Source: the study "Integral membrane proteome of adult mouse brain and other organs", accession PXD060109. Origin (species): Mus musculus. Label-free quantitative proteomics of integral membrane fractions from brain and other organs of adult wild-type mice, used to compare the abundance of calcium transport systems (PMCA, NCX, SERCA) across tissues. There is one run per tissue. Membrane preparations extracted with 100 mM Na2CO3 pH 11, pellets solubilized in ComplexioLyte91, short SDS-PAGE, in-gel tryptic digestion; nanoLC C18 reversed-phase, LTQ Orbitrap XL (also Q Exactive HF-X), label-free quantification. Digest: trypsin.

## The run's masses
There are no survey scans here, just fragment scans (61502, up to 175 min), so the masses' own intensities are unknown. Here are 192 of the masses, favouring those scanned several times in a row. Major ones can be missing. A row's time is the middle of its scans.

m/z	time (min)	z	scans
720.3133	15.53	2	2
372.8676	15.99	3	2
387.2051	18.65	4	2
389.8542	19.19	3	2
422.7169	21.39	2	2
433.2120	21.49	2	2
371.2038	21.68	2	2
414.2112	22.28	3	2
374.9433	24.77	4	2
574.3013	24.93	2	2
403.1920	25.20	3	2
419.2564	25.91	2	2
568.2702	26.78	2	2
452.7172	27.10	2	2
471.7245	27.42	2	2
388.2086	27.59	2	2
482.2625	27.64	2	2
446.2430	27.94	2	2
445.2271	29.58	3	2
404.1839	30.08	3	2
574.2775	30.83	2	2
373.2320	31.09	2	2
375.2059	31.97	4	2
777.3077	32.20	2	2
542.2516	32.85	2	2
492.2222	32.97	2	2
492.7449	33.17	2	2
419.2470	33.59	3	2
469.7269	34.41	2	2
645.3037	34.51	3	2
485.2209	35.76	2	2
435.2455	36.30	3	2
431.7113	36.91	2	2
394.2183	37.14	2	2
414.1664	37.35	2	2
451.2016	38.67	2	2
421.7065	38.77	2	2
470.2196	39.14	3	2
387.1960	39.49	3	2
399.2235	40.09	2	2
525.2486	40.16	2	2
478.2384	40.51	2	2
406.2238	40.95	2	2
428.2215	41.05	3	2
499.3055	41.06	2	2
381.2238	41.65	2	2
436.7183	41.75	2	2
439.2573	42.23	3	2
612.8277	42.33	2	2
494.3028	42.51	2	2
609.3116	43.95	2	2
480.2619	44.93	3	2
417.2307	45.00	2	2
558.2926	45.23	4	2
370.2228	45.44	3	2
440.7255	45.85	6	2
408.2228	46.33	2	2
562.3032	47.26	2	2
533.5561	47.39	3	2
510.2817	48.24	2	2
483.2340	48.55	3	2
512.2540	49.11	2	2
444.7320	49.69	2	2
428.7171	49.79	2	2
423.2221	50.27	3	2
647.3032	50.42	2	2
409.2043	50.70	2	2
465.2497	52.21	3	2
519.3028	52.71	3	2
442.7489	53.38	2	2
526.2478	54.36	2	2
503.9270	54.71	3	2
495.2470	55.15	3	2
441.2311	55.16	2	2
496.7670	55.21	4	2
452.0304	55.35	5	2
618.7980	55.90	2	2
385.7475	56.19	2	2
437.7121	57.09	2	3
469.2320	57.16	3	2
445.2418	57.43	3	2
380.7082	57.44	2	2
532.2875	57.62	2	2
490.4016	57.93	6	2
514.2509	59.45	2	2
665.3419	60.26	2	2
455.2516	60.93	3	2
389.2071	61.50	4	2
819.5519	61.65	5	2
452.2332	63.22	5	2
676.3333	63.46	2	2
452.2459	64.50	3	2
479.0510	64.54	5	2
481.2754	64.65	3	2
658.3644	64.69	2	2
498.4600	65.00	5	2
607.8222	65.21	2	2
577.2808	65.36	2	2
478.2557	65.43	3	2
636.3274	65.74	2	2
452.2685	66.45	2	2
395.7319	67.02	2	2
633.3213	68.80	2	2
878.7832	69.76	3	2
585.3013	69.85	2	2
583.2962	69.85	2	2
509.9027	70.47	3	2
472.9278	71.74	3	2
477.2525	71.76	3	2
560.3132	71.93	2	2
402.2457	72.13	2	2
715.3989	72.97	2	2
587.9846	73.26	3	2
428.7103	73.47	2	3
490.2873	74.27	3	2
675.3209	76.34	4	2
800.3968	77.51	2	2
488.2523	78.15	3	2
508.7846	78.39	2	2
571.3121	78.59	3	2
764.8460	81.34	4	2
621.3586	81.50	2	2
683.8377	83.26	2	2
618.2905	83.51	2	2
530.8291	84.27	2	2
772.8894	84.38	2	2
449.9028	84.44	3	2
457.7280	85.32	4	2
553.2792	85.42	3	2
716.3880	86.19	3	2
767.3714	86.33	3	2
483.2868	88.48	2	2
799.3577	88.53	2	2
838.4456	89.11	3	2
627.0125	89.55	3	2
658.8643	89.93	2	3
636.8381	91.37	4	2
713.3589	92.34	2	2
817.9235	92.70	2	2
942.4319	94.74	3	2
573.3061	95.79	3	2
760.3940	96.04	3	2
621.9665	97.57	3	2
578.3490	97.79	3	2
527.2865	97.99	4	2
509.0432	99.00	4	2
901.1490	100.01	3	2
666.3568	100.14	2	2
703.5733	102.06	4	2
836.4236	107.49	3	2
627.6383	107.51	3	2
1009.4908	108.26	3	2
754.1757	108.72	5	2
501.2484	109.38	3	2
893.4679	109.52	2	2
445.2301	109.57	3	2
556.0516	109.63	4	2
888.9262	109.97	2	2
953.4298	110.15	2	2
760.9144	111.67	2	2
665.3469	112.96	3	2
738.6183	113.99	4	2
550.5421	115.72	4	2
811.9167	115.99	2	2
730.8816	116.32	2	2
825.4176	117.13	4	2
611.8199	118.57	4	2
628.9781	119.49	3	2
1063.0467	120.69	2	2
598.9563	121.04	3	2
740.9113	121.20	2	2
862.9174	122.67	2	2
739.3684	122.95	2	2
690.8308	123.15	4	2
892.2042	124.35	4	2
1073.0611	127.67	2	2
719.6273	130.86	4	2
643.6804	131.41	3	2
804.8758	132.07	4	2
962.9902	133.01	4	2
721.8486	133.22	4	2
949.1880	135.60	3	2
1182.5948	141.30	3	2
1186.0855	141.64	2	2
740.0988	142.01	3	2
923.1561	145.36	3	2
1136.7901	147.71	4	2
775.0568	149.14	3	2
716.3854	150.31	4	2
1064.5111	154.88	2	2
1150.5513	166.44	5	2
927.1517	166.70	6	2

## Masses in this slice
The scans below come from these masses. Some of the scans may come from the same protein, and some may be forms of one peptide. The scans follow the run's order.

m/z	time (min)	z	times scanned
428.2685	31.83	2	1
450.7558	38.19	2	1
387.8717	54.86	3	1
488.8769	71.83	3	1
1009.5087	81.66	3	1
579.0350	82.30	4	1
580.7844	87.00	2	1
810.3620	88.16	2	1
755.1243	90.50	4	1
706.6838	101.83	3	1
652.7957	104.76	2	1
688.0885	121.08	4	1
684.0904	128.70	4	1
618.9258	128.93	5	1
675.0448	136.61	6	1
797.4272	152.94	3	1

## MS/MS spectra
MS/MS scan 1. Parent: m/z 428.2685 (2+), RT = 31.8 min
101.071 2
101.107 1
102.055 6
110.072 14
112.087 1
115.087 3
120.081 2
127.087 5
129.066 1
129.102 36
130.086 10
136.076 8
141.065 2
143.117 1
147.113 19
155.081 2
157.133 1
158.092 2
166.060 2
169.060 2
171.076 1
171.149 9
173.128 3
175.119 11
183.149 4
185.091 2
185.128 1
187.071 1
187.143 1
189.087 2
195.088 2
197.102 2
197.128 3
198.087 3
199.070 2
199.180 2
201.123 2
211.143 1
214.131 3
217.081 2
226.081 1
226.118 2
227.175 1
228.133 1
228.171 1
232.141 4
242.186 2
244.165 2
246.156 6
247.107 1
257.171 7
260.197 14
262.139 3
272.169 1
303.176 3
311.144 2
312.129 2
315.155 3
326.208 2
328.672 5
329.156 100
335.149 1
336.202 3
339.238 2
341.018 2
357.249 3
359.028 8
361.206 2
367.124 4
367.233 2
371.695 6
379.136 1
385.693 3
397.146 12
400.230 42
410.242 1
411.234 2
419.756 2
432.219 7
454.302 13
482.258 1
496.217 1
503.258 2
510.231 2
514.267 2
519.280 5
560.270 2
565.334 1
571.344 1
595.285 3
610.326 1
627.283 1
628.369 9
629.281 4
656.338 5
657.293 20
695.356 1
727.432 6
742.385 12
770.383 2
Top candidate: KVGPLVDK
Est. probability: 85%
Protein: Teneurin-2 (Tenm2, Q9WTS5)
Annotation: a(1)+ = 101.11, y(1)-H2O+ = 129.10, y(1)-NH3+ = 130.09, y(1)+ = 147.11, b(2)-NH3+ = 211.14, b(2)+ = 228.17, y(2)+ = 262.14, y(3)+ = 361.21, parent-NH3++ = 419.76, y(5)+ = 571.34, y(6)+ = 628.37, y(7)+ = 727.43

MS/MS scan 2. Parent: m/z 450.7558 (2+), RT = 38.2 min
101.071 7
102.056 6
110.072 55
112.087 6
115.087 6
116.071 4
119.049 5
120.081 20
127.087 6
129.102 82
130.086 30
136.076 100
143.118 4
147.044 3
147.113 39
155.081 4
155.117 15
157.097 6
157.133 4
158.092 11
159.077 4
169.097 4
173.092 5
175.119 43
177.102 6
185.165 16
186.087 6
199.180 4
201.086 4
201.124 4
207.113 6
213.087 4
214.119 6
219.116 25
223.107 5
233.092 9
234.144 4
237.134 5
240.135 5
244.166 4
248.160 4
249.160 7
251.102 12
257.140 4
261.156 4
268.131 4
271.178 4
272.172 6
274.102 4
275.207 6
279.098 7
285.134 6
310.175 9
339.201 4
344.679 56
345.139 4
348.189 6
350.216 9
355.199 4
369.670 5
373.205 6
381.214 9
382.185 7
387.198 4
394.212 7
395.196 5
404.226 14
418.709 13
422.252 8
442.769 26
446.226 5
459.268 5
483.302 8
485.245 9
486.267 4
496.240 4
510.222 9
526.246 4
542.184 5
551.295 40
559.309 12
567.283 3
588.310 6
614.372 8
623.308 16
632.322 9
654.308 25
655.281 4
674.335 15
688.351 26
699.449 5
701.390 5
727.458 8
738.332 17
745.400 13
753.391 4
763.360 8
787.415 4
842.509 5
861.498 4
Top candidate: LVHFTQR
Est. probability: 95%
Protein: Teneurin-2 (Tenm2, Q9WTS5)
Annotation: Q immonium = 101.07, H immonium = 110.07, R-NH3 immonium = 112.09, F immonium = 120.08, y(1)-NH3+ = 158.09, y(1)+ = 175.12, a(2)+ = 185.17, y(5)++ = 344.68, b(3)+ = 350.22, y(3)-NH3+ = 387.20, y(6)++ = 394.21, y(3)+ = 404.23, y(4)+ = 551.30, y(5)+ = 688.35, y(6)+ = 787.42
Another precursor seems to contribute: YDIDM[Oxidation]TK/2 at m/z 451.20, with y(1)+ = 147.11, y(2)+ = 248.16, b(2)+ = 279.10, y(3)+ = 395.20, y(4)+ = 510.22, y(5)+ = 623.31, y(6)+ = 738.33

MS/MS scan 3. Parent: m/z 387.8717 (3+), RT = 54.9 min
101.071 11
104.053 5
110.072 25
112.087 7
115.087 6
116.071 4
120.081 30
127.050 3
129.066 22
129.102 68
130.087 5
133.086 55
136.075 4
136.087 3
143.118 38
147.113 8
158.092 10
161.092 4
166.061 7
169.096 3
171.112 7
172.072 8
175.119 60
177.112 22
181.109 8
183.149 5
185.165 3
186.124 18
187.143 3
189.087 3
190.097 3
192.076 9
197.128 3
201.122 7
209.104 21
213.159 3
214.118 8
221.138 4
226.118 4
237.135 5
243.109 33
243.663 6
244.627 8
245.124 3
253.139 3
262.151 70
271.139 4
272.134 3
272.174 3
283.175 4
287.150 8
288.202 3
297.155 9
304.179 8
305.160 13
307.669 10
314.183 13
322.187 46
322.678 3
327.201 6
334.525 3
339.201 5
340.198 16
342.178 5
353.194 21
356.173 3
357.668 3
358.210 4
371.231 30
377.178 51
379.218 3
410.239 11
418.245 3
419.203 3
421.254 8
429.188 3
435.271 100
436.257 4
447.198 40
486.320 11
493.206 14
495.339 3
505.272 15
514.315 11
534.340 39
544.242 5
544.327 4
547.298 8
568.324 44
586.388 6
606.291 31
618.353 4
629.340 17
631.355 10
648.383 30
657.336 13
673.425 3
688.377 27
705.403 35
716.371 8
Top candidate: [Formyl]-DFRPLKDSR
Est. probability: 80%
Protein: Cell adhesion molecule 1 (Cadm1, Q8R5M8), if the peptide is right
Annotation: R-NH3 immonium = 112.09, F immonium = 120.08, y(1)-NH3+ = 158.09, y(1)+ = 175.12, y(4)-NH3++ = 244.63, y(2)-NH3+ = 245.12, y(4)++ = 253.14, y(2)+ = 262.15, y(8)+++ = 340.20, y(6)++ = 358.21, y(3)+ = 377.18, a(3)+ = 419.20, b(3)-H2O+ = 429.19, y(7)++ = 436.26, b(3)+ = 447.20, RPLK internal = 495.34, y(4)+ = 505.27, FRPL internal = 514.32, y(5)+ = 618.35, a(5)+ = 629.34, b(5)+ = 657.34

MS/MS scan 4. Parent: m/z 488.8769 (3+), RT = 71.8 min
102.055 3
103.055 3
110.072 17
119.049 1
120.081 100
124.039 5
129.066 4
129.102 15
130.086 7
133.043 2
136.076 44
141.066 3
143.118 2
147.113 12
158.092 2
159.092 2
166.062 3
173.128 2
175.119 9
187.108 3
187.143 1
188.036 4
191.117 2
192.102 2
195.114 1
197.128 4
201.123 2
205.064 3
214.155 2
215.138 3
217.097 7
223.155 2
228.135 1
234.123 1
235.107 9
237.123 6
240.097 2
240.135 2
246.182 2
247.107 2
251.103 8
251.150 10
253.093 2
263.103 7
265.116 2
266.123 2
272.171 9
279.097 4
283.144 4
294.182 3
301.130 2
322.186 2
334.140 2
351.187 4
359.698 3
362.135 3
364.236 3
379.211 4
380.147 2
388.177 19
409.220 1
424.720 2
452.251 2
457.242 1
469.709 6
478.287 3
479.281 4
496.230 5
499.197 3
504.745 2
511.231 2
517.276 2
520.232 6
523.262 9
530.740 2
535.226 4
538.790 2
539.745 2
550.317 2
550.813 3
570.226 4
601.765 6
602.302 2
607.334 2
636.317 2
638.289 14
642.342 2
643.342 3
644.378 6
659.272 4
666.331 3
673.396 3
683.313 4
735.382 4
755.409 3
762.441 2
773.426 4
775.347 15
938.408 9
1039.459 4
Top candidate: FDYTYHDNSFR
Est. probability: 99%
Protein: Teneurin-2 (Tenm2, Q9WTS5)
Annotation: H immonium = 110.07, F immonium = 120.08, Y immonium = 136.08, y(1)-NH3+ = 158.09, y(1)+ = 175.12, a(2)+ = 235.11, YT-CO internal = 237.12, YT-H2O internal = 247.11, DY-CO internal = 251.10, HD internal = 253.09, b(2)+ = 263.10, YT internal = 265.12, DY internal = 279.10, YH internal = 301.13, y(2)+ = 322.19, DYT-H2O internal = 362.14, DYT internal = 380.15, y(6)++ = 388.18, y(3)+ = 409.22, y(7)++ = 469.71, y(8)-H2O++ = 511.23, y(8)++ = 520.23, y(4)+ = 523.26, y(9)++ = 601.77, y(5)+ = 638.29, y(10)++ = 659.27, y(6)+ = 775.35, y(7)+ = 938.41, y(8)+ = 1039.46

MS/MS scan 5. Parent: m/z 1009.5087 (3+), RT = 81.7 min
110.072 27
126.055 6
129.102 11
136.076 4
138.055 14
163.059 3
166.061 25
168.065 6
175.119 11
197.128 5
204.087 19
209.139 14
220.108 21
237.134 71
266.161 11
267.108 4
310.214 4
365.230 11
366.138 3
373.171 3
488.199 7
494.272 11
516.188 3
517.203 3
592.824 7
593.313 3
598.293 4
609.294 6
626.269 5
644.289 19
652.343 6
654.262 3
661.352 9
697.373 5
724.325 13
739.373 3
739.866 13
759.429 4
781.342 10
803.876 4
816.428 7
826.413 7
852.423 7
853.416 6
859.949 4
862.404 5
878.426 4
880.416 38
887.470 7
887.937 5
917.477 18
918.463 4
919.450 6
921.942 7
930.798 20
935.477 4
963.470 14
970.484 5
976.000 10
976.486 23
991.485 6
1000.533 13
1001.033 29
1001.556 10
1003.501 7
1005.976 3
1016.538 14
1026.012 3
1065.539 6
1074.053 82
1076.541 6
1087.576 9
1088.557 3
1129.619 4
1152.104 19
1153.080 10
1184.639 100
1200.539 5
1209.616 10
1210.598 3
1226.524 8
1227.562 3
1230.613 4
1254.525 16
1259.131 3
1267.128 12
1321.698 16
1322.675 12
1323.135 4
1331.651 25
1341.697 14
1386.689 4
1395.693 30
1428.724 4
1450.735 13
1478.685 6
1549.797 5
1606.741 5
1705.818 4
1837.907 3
Top candidate: VHKEDDGVPVIC[Carbamidomethyl]QVEHPAVTGNLQTQR
Est. probability: 99%
Protein: Cell adhesion molecule 1 (Cadm1, Q8R5M8)
Annotation: H immonium = 110.07, y(1)+ = 175.12, VP internal = 197.13, a(2)+ = 209.14, b(2)+ = 237.13, HK internal = 266.16, EH internal = 267.11, PVI internal = 310.21, b(3)+ = 365.23, KED internal = 373.17, KEDD internal = 488.20, b(4)+ = 494.27, C[Carbamidomethyl]QVE internal = 517.20, y(11)++ = 592.82, b(5)+ = 609.29, y(12)-H2O++ = 652.34, y(12)++ = 661.35, PVIC[Carbamidomethyl]QV internal = 697.37, b(6)+ = 724.33, b(7)+ = 781.34, y(7)+ = 816.43, a(8)+ = 852.42, b(15)++ = 853.42, b(8)-H2O+ = 862.40, b(8)+ = 880.42, y(8)+ = 917.48, y(16)++ = 919.45, b(16)++ = 921.94, y(25)+++ = 930.80, b(17)++ = 970.48, y(17)++ = 976.00, y(26)+++ = 976.49, parent-H2O+++ = 1003.50, b(18)++ = 1005.98, y(9)+ = 1016.54, y(19)-NH3++ = 1065.54, y(19)++ = 1074.05, b(10)+ = 1076.54, y(10)+ = 1087.58, y(21)++ = 1152.10, y(11)+ = 1184.64, y(22)++ = 1209.62, y(23)++ = 1267.13, y(12)+ = 1321.70, y(24)-NH3++ = 1323.14, y(24)++ = 1331.65, y(25)-H2O++ = 1386.69, y(25)++ = 1395.69, y(13)+ = 1450.74, y(14)+ = 1549.80, b(15)+ = 1705.82, y(16)+ = 1837.91

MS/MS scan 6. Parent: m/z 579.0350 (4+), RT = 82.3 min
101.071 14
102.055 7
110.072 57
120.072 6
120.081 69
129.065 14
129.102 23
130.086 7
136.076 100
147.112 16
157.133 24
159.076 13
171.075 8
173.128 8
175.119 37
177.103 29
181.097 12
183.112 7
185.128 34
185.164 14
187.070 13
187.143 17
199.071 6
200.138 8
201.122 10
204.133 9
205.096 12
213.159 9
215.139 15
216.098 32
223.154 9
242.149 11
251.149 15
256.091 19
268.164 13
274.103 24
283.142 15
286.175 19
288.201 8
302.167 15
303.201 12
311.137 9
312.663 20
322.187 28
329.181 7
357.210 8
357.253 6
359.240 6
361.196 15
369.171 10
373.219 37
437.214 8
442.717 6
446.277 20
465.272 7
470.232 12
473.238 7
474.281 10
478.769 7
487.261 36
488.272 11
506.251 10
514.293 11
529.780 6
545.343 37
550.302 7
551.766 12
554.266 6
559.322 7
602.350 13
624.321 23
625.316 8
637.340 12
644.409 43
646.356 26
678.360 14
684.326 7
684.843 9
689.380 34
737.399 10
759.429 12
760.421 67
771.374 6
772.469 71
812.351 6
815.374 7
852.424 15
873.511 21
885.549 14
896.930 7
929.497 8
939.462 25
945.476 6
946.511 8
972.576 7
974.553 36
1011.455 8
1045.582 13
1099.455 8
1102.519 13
Top candidate: TNLGHHLQYFYSDLHNPTR
Est. probability: 99%
Protein: Teneurin-2 (Tenm2, Q9WTS5)
Annotation: Q immonium = 101.07, H immonium = 110.07, F immonium = 120.08, Y immonium = 136.08, y(1)+ = 175.12, b(2)-NH3+ = 199.07, b(2)+ = 216.10, y(5)++ = 312.66, b(3)+ = 329.18, b(4)-NH3+ = 369.17, y(3)+ = 373.22, b(8)-NH3++ = 442.72, y(8)++ = 470.23, y(4)+ = 487.26, y(9)++ = 551.77, y(5)+ = 624.32, y(6)+ = 737.40, y(7)+ = 852.42, y(8)+ = 939.46, y(9)+ = 1102.52
Another precursor seems to contribute: IATLASGLEVGK/2 at m/z 579.84, with y(1)+ = 147.11, b(2)+ = 185.13, y(2)+ = 204.13, b(3)+ = 286.18, y(3)+ = 303.20, y(6)+ = 602.35, y(7)+ = 689.38, y(8)+ = 760.42, y(10)+ = 974.55, y(11)+ = 1045.58

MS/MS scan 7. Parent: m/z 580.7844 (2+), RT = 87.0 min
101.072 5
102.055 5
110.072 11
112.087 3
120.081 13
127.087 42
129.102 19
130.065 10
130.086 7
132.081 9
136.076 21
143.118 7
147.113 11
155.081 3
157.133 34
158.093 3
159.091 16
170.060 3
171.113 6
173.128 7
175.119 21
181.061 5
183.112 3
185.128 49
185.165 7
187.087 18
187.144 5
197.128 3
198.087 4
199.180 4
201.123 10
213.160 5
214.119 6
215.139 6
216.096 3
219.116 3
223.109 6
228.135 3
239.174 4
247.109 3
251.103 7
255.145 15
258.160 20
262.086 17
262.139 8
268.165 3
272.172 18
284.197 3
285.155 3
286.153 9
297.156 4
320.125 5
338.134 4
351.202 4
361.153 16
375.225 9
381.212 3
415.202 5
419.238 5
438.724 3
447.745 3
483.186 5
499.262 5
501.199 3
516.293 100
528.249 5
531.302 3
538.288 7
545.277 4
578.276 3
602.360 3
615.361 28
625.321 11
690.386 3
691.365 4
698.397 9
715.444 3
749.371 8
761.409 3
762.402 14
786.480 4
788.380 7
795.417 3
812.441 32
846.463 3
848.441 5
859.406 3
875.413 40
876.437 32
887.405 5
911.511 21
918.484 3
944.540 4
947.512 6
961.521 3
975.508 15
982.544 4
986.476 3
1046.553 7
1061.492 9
Top candidate: VWSYSYLDK
Est. probability: 99%
Protein: Teneurin-2 (Tenm2, Q9WTS5)
Annotation: y(1)-H2O+ = 129.10, y(1)-NH3+ = 130.09, Y immonium = 136.08, y(1)+ = 147.11, W immonium = 159.09, a(2)+ = 258.16, y(2)+ = 262.14, b(2)+ = 286.15, y(3)+ = 375.23, y(4)+ = 538.29, y(5)+ = 625.32, y(6)+ = 788.38, y(7)+ = 875.41, y(8)+ = 1061.49

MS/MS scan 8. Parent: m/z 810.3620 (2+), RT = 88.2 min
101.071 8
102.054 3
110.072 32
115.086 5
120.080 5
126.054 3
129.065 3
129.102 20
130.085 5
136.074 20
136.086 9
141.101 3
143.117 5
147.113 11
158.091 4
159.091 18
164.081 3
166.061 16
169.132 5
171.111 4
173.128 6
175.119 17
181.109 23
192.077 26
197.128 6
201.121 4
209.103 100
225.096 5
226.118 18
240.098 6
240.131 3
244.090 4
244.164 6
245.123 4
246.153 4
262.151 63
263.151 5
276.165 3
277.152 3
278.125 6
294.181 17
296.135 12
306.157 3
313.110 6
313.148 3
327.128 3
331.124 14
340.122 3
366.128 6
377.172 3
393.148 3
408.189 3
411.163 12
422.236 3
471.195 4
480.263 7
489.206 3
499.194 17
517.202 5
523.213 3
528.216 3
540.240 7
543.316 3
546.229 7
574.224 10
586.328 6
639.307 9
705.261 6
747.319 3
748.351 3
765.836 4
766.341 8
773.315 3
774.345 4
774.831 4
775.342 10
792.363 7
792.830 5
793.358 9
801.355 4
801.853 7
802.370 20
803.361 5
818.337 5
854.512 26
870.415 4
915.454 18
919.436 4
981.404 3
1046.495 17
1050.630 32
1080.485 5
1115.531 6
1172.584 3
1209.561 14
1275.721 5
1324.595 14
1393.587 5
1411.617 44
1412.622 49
Top candidate: AHSDYMLYVYDSR
Est. probability: 99%
Protein: a variant or close relative of Cell adhesion molecule 1 (Cadm1, Q8R5M8)
Annotation: H immonium = 110.07, Y immonium = 136.07, y(1)-NH3+ = 158.09, y(1)+ = 175.12, a(2)+ = 181.11, b(2)+ = 209.10, HS internal = 225.10, y(2)-NH3+ = 245.12, y(2)+ = 262.15, LY internal = 277.15, b(3)-H2O+ = 278.13, b(3)+ = 296.14, HSD internal = 340.12, SDY internal = 366.13, y(3)+ = 377.17, b(4)-H2O+ = 393.15, b(4)+ = 411.16, y(4)-NH3+ = 523.21, y(4)+ = 540.24, a(5)+ = 546.23, b(5)+ = 574.22, y(5)+ = 639.31, b(6)+ = 705.26, y(12)-H2O++ = 765.84, y(12)-H2O++ M+1 = 766.34, y(12)++ = 774.83, parent-H2O++ = 801.36, parent-NH3++ = 801.85, y(6)+ = 802.37, b(7)+ = 818.34, y(7)+ = 915.45, b(8)+ = 981.40, y(8)+ = 1046.50, b(9)+ = 1080.49, y(9)+ = 1209.56, y(10)+ = 1324.60, y(11)-H2O+ = 1393.59, y(11)+ = 1411.62, y(11)+ M+1 = 1412.62

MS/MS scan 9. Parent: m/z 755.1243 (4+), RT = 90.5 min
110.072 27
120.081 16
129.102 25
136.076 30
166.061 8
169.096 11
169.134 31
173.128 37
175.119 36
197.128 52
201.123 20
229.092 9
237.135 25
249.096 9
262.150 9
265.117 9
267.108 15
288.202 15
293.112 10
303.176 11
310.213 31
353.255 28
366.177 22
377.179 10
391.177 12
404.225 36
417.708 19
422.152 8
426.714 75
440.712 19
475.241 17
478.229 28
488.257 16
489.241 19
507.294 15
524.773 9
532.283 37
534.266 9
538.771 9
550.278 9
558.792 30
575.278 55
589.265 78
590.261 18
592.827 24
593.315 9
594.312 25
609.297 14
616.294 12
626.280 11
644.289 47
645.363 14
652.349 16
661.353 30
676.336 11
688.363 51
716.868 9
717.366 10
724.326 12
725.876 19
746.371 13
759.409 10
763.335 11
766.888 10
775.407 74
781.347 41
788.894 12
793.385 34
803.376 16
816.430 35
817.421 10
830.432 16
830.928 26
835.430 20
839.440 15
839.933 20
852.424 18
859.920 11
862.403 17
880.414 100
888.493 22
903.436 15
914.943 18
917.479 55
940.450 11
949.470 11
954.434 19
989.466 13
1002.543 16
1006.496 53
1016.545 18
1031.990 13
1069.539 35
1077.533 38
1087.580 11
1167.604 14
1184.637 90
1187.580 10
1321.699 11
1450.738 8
Against scan 5, the neutral mass is about 9.04 Da lighter. The peaks in common include scan 5's y(8)+, y(9)+, y(10)+, y(11)+, y(11)++, y(12)+, y(12)++ and y(13)+. Shifted by that mass, divided by the ion's charge: that scan's y(16)++ to 914.94, y(19)++ to 1069.54.
Top candidate: VHKEDDGVPVIC[Trioxidation]QVEHPAVTGNLQTQR
Est. probability: 90%
Protein: Cell adhesion molecule 1 (Cadm1, Q8R5M8)
Annotation: H immonium = 110.07, PA internal = 169.10, VP-CO internal = 169.13, VT-CO internal = 173.13, y(1)+ = 175.12, VP internal = 197.13, VT internal = 201.12, b(2)+ = 237.14, EH-H2O internal = 249.10, EH internal = 267.11, y(2)+ = 303.18, PVI internal = 310.21, VEH internal = 366.18, b(7)++ = 391.18, y(3)+ = 404.23, b(8)++ = 440.71, b(9)++ = 489.24, y(4)+ = 532.28, b(10)++ = 538.77, PVIC[Trioxidation]Q internal = 589.27, y(11)++ = 592.83, b(5)+ = 609.30, y(5)+ = 645.36, y(12)-H2O++ = 652.35, y(12)++ = 661.35, y(13)-H2O++ = 716.87, y(13)-NH3++ = 717.37, b(6)+ = 724.33, y(13)++ = 725.88, y(6)+ = 759.41, b(7)-H2O+ = 763.34, y(14)-NH3++ = 766.89, y(14)++ = 775.41, b(7)+ = 781.35, y(7)+ = 816.43, y(15)-H2O++ = 830.43, y(15)-NH3++ = 830.93, y(15)++ = 839.44, a(8)+ = 852.42, b(8)-H2O+ = 862.40, b(8)+ = 880.41, y(16)++ = 914.94, y(8)+ = 917.48, parent+++ = 1006.50, y(9)+ = 1016.55, y(19)++ = 1069.54, y(10)+ = 1087.58, y(11)-NH3+ = 1167.60, y(11)+ = 1184.64, y(12)+ = 1321.70, y(13)+ = 1450.74

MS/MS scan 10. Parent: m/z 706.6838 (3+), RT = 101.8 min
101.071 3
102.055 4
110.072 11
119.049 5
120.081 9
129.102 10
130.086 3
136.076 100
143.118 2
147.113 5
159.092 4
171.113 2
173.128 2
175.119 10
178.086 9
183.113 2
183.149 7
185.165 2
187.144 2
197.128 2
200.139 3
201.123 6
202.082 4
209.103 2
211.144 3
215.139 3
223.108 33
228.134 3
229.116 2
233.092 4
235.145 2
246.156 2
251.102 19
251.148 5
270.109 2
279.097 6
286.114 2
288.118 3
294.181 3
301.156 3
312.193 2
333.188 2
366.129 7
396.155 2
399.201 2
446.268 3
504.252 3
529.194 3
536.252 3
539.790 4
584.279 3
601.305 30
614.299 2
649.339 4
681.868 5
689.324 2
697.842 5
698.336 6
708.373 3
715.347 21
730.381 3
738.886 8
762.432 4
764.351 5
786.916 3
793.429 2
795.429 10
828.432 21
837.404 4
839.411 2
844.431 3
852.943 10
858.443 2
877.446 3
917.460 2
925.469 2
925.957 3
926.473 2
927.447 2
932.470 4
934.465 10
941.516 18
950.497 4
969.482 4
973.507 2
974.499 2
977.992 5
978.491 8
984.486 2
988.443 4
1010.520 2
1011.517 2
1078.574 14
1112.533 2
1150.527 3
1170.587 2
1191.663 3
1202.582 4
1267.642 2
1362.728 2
Top candidate: YSYDLNGNLHLLNPGNSAR
Est. probability: 99%
Protein: Teneurin-2 (Tenm2, Q9WTS5)
Annotation: H immonium = 110.07, Y immonium = 136.08, y(1)+ = 175.12, LN-CO internal = 200.14, DL-CO internal = 201.12, NS internal = 202.08, a(2)+ = 223.11, LN internal = 228.13, DL internal = 229.12, b(2)-H2O+ = 233.09, y(2)+ = 246.16, b(2)+ = 251.10, LH internal = 251.15, YD internal = 279.10, NGN internal = 286.11, y(6)++ = 301.16, y(3)+ = 333.19, SYD internal = 366.13, b(3)-H2O+ = 396.16, LNGN internal = 399.20, y(5)+ = 504.25, b(4)+ = 529.19, y(10)++ = 539.79, y(6)-NH3+ = 584.28, y(6)+ = 601.31, y(13)++ = 681.87, y(7)+ = 715.35, y(14)++ = 738.89, y(15)-NH3++ = 786.92, y(15)++ = 795.43, y(8)+ = 828.43, y(16)-NH3++ = 844.43, y(16)++ = 852.94, y(17)-H2O++ = 925.47, y(17)-NH3++ = 925.96, y(9)+ = 941.52, y(18)-NH3++ = 969.48, y(18)++ = 977.99, y(18)++ M+1 = 978.49, y(10)+ = 1078.57, y(11)+ = 1191.66, y(13)+ = 1362.73

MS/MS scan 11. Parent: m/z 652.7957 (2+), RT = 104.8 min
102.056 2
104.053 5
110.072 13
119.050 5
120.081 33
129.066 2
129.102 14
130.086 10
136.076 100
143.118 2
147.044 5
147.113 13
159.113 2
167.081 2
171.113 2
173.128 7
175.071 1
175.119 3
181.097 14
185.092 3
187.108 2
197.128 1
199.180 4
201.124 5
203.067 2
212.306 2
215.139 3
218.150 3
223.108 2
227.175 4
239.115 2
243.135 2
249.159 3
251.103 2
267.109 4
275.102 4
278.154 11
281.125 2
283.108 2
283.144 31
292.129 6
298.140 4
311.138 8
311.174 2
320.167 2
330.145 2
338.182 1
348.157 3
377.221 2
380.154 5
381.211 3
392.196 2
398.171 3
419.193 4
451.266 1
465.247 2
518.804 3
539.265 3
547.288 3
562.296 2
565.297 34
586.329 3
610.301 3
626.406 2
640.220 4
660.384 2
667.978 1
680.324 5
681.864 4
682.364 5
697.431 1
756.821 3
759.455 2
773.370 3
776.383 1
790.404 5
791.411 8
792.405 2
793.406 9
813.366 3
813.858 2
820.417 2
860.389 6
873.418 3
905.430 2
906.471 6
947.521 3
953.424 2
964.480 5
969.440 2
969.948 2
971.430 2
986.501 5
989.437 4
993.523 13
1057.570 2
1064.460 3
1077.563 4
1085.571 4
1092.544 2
Top candidate: no peptide assigned

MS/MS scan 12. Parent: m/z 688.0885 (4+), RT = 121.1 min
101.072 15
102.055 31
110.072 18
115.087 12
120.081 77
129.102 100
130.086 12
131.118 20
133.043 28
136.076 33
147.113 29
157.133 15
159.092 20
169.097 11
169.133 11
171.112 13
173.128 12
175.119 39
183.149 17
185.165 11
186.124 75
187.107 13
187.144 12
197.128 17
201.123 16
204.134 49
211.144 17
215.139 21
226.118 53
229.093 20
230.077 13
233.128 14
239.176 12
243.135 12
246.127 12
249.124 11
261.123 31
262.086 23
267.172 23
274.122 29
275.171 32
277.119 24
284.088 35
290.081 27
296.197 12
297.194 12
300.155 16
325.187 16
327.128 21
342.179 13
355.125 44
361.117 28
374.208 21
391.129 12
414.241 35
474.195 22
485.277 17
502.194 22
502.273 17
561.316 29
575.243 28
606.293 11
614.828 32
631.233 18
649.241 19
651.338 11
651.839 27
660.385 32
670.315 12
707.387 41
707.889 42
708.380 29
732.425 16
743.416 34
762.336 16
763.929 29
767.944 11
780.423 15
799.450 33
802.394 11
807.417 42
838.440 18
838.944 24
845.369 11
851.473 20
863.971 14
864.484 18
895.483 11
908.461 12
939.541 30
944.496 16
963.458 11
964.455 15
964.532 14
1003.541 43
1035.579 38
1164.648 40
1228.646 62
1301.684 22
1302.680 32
Top candidate: EGDAFELTC[Carbamidomethyl]EAIGKPQPVM[Oxidation]VTWVR
Est. probability: 99%
Protein: Cell adhesion molecule 1 (Cadm1, Q8R5M8)
Annotation: Q immonium = 101.07, a(1)+ = 102.06, F immonium = 120.08, C(cam) immonium = 133.04, W immonium = 159.09, y(1)+ = 175.12, b(3)-H2O+ = 284.09, QPV internal = 325.19, b(4)-H2O+ = 355.13, C[Carbamidomethyl]EA internal = 361.12, TC[Carbamidomethyl]E internal = 391.13, b(5)-H2O+ = 502.19, y(8)++ = 502.27, y(4)+ = 561.32, y(10)++ = 614.83, b(6)-H2O+ = 631.23, b(6)+ = 649.24, y(5)+ = 660.39, y(12)++ = 707.39, y(12)++ M+1 = 707.89, y(6)-CH4SO+ = 743.42, b(7)+ = 762.34, y(13)++ = 763.93, y(14)++ = 799.45, y(6)+ = 807.42, b(8)-H2O+ = 845.37, y(15)++ = 863.97, y(8)-CH4SO+ = 939.54, b(18)-NH3++ = 963.46, y(8)+ = 1003.54, y(10)-CH4SO+ = 1164.65, y(10)+ = 1228.65

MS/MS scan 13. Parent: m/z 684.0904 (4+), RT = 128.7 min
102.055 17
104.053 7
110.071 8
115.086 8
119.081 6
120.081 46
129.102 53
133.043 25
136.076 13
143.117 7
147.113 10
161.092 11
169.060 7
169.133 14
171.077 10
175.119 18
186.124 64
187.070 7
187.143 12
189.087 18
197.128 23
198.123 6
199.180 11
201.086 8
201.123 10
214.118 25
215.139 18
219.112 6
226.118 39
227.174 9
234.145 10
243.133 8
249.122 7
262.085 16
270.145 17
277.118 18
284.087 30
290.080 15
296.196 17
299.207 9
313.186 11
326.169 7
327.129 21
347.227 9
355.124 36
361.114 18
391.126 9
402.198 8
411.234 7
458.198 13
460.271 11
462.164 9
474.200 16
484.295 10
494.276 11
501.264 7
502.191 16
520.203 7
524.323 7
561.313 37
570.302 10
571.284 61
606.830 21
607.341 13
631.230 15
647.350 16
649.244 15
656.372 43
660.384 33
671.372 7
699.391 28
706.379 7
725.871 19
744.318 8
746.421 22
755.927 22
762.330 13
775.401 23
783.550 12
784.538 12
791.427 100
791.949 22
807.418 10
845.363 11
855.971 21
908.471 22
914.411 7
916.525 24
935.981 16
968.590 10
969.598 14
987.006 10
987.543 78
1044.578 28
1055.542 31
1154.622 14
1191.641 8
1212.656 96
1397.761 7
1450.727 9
Compared with scan 12, the neutral mass is about 15.99 Da lighter. Shared peaks include scan 12's b(6)+, b(7)+, y(1)+, y(4)+ and y(5)+. Shifted by that mass, divided by the ion's charge: that scan's y(6)+ to 791.43, y(8)+ to 987.54, y(8)++ to 494.28, y(10)+ to 1212.66, y(10)++ to 606.83.
Top candidate: EGDAFELTC[Carbamidomethyl]EAIGKPQPVMVTWVR
Est. probability: 99%
Protein: Cell adhesion molecule 1 (Cadm1, Q8R5M8)
Annotation: a(1)+ = 102.06, M immonium = 104.05, F immonium = 120.08, C(cam) immonium = 133.04, b(2)-H2O+ = 169.06, y(1)+ = 175.12, b(2)+ = 187.07, b(3)-H2O+ = 284.09, IGK internal = 299.21, b(4)-H2O+ = 355.12, C[Carbamidomethyl]EA internal = 361.11, TC[Carbamidomethyl]E internal = 391.13, GKPQ internal = 411.23, y(3)+ = 460.27, TC[Carbamidomethyl]EA internal = 462.16, C[Carbamidomethyl]EAI internal = 474.20, y(8)++ = 494.28, b(5)-H2O+ = 502.19, b(5)+ = 520.20, y(4)+ = 561.31, y(10)++ = 606.83, b(6)-H2O+ = 631.23, b(6)+ = 649.24, y(5)+ = 660.38, y(12)++ = 699.39, b(7)-H2O+ = 744.32, y(13)++ = 755.93, b(7)+ = 762.33, y(6)+ = 791.43, b(8)-H2O+ = 845.36, y(15)++ = 855.97, y(16)++ = 935.98, y(8)+ = 987.54, y(10)+ = 1212.66, y(12)+ = 1397.76
Another precursor seems to contribute: LTVFTTLMDVTK/2 at m/z 684.88, with y(1)+ = 147.11, b(2)+ = 215.14, y(3)+ = 347.23, y(6)+ = 706.38, y(8)+ = 908.47, y(9)+ = 1055.54

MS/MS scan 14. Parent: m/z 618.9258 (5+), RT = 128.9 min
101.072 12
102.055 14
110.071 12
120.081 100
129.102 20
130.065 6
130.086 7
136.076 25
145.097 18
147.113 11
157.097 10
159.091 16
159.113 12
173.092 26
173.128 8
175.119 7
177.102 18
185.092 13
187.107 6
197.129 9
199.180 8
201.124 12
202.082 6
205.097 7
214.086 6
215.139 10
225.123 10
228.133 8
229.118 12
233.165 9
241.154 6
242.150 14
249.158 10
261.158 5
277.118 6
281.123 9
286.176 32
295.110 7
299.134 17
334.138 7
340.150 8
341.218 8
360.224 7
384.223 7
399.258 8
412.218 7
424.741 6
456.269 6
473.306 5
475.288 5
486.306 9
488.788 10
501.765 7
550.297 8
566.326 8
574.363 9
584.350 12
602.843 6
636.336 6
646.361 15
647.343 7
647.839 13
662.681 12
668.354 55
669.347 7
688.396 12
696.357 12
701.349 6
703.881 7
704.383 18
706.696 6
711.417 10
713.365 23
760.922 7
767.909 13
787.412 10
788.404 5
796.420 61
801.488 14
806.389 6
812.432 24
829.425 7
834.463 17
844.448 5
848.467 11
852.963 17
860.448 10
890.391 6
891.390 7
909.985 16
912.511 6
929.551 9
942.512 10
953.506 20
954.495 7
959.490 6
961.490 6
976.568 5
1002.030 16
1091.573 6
Top candidate: TALLQGFELDPSNLGGWSLDKHHTLNVK
Est. probability: 99%
Protein: Teneurin-2 (Tenm2, Q9WTS5)
Annotation: Q immonium = 101.07, E immonium = 102.06, H immonium = 110.07, F immonium = 120.08, y(1)-H2O+ = 129.10, y(1)-NH3+ = 130.09, a(2)+ = 145.10, y(1)+ = 147.11, PS-CO internal = 157.10, W immonium = 159.09, b(2)+ = 173.09, SL-CO internal = 173.13, GF-CO internal = 177.10, PS internal = 185.09, TL-H2O internal = 197.13, SL internal = 201.12, SN internal = 202.08, GF internal = 205.10, TL internal = 215.14, NL internal = 228.13, LD internal = 229.12, LQ internal = 242.15, FE internal = 277.12, PSN-H2O internal = 281.12, b(3)+ = 286.18, PSN internal = 299.13, GFE internal = 334.14, y(3)+ = 360.22, b(4)+ = 399.26, PSNL internal = 412.22, y(7)++ = 424.74, y(4)+ = 473.31, y(8)++ = 488.79, b(6)-H2O+ = 566.33, y(10)++ = 602.84, y(11)++ = 646.36, y(18)+++ = 668.35, y(19)+++ = 706.70, y(6)+ = 711.42, y(13)++ = 767.91, y(21)+++ = 787.41, y(14)++ = 796.42, y(15)-NH3++ = 844.45, y(7)+ = 848.47, y(15)++ = 852.96, b(8)+ = 860.45, y(16)++ = 909.99, y(17)++ = 953.51, y(8)+ = 976.57, y(18)++ = 1002.03

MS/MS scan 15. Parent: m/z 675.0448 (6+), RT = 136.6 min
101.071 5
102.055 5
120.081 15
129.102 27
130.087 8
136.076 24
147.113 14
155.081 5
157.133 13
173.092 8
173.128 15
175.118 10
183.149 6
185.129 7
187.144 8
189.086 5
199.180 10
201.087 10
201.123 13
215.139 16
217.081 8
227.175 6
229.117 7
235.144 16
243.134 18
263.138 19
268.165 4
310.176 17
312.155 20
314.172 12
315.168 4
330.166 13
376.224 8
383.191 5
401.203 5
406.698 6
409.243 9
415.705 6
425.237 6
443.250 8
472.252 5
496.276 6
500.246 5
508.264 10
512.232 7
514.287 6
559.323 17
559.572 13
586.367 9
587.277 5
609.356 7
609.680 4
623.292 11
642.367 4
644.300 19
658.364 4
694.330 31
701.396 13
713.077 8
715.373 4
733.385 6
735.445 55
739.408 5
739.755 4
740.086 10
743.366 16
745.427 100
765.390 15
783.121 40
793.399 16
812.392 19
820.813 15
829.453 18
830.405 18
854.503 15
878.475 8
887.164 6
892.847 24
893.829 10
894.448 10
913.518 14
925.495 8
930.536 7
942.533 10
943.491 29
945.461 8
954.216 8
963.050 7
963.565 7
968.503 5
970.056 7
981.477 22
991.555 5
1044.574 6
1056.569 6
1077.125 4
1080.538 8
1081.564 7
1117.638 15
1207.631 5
Top candidate: KEGNASGVSLLEALDTILPPTRPTDKPLRLPLQDVYK
Est. probability: 99%
Protein: Elongation factor 1-alpha 2 (Eef1a2, P62631)
Annotation: Q immonium = 101.07, E immonium = 102.06, y(1)-H2O+ = 129.10, y(1)-NH3+ = 130.09, Y immonium = 136.08, y(1)+ = 147.11, AL-CO internal = 157.13, EA-CO internal = 173.09, SL-CO internal = 173.13, AL internal = 185.13, TI-CO internal = 187.14, DT-CO internal = 189.09, LL-CO internal = 199.18, EA internal = 201.09, SL internal = 201.12, TI internal = 215.14, DT internal = 217.08, LL internal = 227.18, LD internal = 229.12, VY-CO internal = 235.14, LE internal = 243.13, VY internal = 263.14, y(2)+ = 310.18, LDT-H2O internal = 312.16, LEA internal = 314.17, b(3)+ = 315.17, LDT internal = 330.17, ALDT internal = 401.20, b(9)-H2O++ = 406.70, y(3)+ = 409.24, b(9)++ = 415.71, SLLE internal = 443.25, b(10)++ = 472.25, b(5)+ = 500.25, b(6)+ = 587.28, b(7)+ = 644.30, y(18)+++ = 713.08, a(8)+ = 715.37, y(12)++ = 735.45, b(8)+ = 743.37, y(19)+++ = 745.43, y(20)+++ = 783.12, b(16)++ = 793.40, b(9)-H2O+ = 812.39, y(21)+++ = 820.81, b(9)+ = 830.41, y(22)+++ = 854.50, y(23)+++ = 892.85, y(24)+++ = 930.54, b(10)+ = 943.49, y(25)+++ = 954.22, y(16)++ = 970.06, b(11)+ = 1056.57, y(19)++ = 1117.64

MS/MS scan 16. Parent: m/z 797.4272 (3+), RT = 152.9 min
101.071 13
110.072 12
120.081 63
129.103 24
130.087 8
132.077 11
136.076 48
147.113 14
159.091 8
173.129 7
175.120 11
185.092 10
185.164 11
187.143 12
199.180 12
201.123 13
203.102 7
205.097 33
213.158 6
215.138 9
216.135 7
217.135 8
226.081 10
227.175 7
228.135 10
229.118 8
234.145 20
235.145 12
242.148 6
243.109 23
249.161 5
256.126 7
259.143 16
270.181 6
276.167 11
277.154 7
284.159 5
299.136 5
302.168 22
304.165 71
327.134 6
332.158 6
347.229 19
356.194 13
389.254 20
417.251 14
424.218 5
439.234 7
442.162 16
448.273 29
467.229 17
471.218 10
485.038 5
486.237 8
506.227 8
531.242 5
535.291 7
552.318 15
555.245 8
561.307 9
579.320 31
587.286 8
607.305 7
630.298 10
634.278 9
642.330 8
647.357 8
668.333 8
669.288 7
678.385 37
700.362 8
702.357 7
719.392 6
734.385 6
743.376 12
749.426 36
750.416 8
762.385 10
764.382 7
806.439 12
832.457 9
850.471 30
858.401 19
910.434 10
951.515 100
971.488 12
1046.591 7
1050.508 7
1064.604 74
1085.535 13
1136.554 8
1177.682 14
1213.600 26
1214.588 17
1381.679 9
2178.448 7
Top candidate: FGVIYYDINQIITTAVMTLSK
Est. probability: 99%
Protein: Teneurin-2 (Tenm2, Q9WTS5)
Annotation: Q immonium = 101.07, F immonium = 120.08, y(1)-H2O+ = 129.10, y(1)-NH3+ = 130.09, Y immonium = 136.08, y(1)+ = 147.11, LS-CO internal = 173.13, TT-H2O internal = 185.09, VI-CO internal = 185.16, IT-CO internal = 187.14, II-CO internal = 199.18, LS internal = 201.12, TT internal = 203.10, b(2)+ = 205.10, VI internal = 213.16, IT internal = 215.14, y(2)-H2O+ = 216.14, II internal = 227.18, IN internal = 228.14, DI internal = 229.12, y(2)+ = 234.15, QI internal = 242.15, NQ internal = 243.11, IY-CO internal = 249.16, GVI internal = 270.18, a(3)+ = 276.17, IY internal = 277.15, TLS-H2O internal = 284.16, TLS internal = 302.17, b(3)+ = 304.17, YY internal = 327.13, y(3)+ = 347.23, INQ internal = 356.19, a(4)+ = 389.25, b(4)+ = 417.25, YYD internal = 442.16, y(4)+ = 448.27, DINQ internal = 471.22, YDIN internal = 506.23, IYYD internal = 555.25, y(5)-H2O+ = 561.31, y(5)+ = 579.32, y(6)+ = 678.39, b(6)+ = 743.38, y(7)+ = 749.43, y(8)-H2O+ = 832.46, y(8)+ = 850.47, b(7)+ = 858.40, y(9)+ = 951.52, b(8)+ = 971.49, y(10)-H2O+ = 1046.59, y(10)+ = 1064.60, b(9)+ = 1085.54, y(11)+ = 1177.68, b(10)+ = 1213.60

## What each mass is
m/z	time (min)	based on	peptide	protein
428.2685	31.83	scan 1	KVGPLVDK	Tenm2
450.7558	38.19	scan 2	LVHFTQR	Tenm2
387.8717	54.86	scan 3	[Formyl]-DFRPLKDSR (uncertain)	Cadm1, if the peptide is right
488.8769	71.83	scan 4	FDYTYHDNSFR	Tenm2
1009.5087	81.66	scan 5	VHKEDDGVPVIC[Carbamidomethyl]QVEHPAVTGNLQTQR	Cadm1
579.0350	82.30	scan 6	TNLGHHLQYFYSDLHNPTR	Tenm2
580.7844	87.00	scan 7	VWSYSYLDK	Tenm2
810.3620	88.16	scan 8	AHSDYMLYVYDSR	a variant or close relative of Cadm1
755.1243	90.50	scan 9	VHKEDDGVPVIC[Trioxidation]QVEHPAVTGNLQTQR	Cadm1
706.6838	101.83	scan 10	YSYDLNGNLHLLNPGNSAR	Tenm2
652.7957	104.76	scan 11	unknown	-
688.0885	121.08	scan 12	EGDAFELTC[Carbamidomethyl]EAIGKPQPVM[Oxidation]VTWVR	Cadm1
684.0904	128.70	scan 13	EGDAFELTC[Carbamidomethyl]EAIGKPQPVMVTWVR	Cadm1
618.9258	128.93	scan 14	TALLQGFELDPSNLGGWSLDKHHTLNVK	Tenm2
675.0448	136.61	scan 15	KEGNASGVSLLEALDTILPPTRPTDKPLRLPLQDVYK	Eef1a2
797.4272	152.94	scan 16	FGVIYYDINQIITTAVMTLSK	Tenm2

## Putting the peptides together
- Scans 1, 2, 4, 6, 7, 10, 14 and 16: 8 peptides of Teneurin-2 (Tenm2, Q9WTS5). These scans cover residues 1153-1180, 1921-1929, 2057-2064, 2079-2089, 2122-2142, 2214-2232, 2303-2321 and 2412-2418 of its 2764 residues.
- Scans 5, 8, 9, 12 and 13: 3 peptides of Cell adhesion molecule 1 (Cadm1, Q8R5M8) or of its close relatives. Scan 3 may belong here too.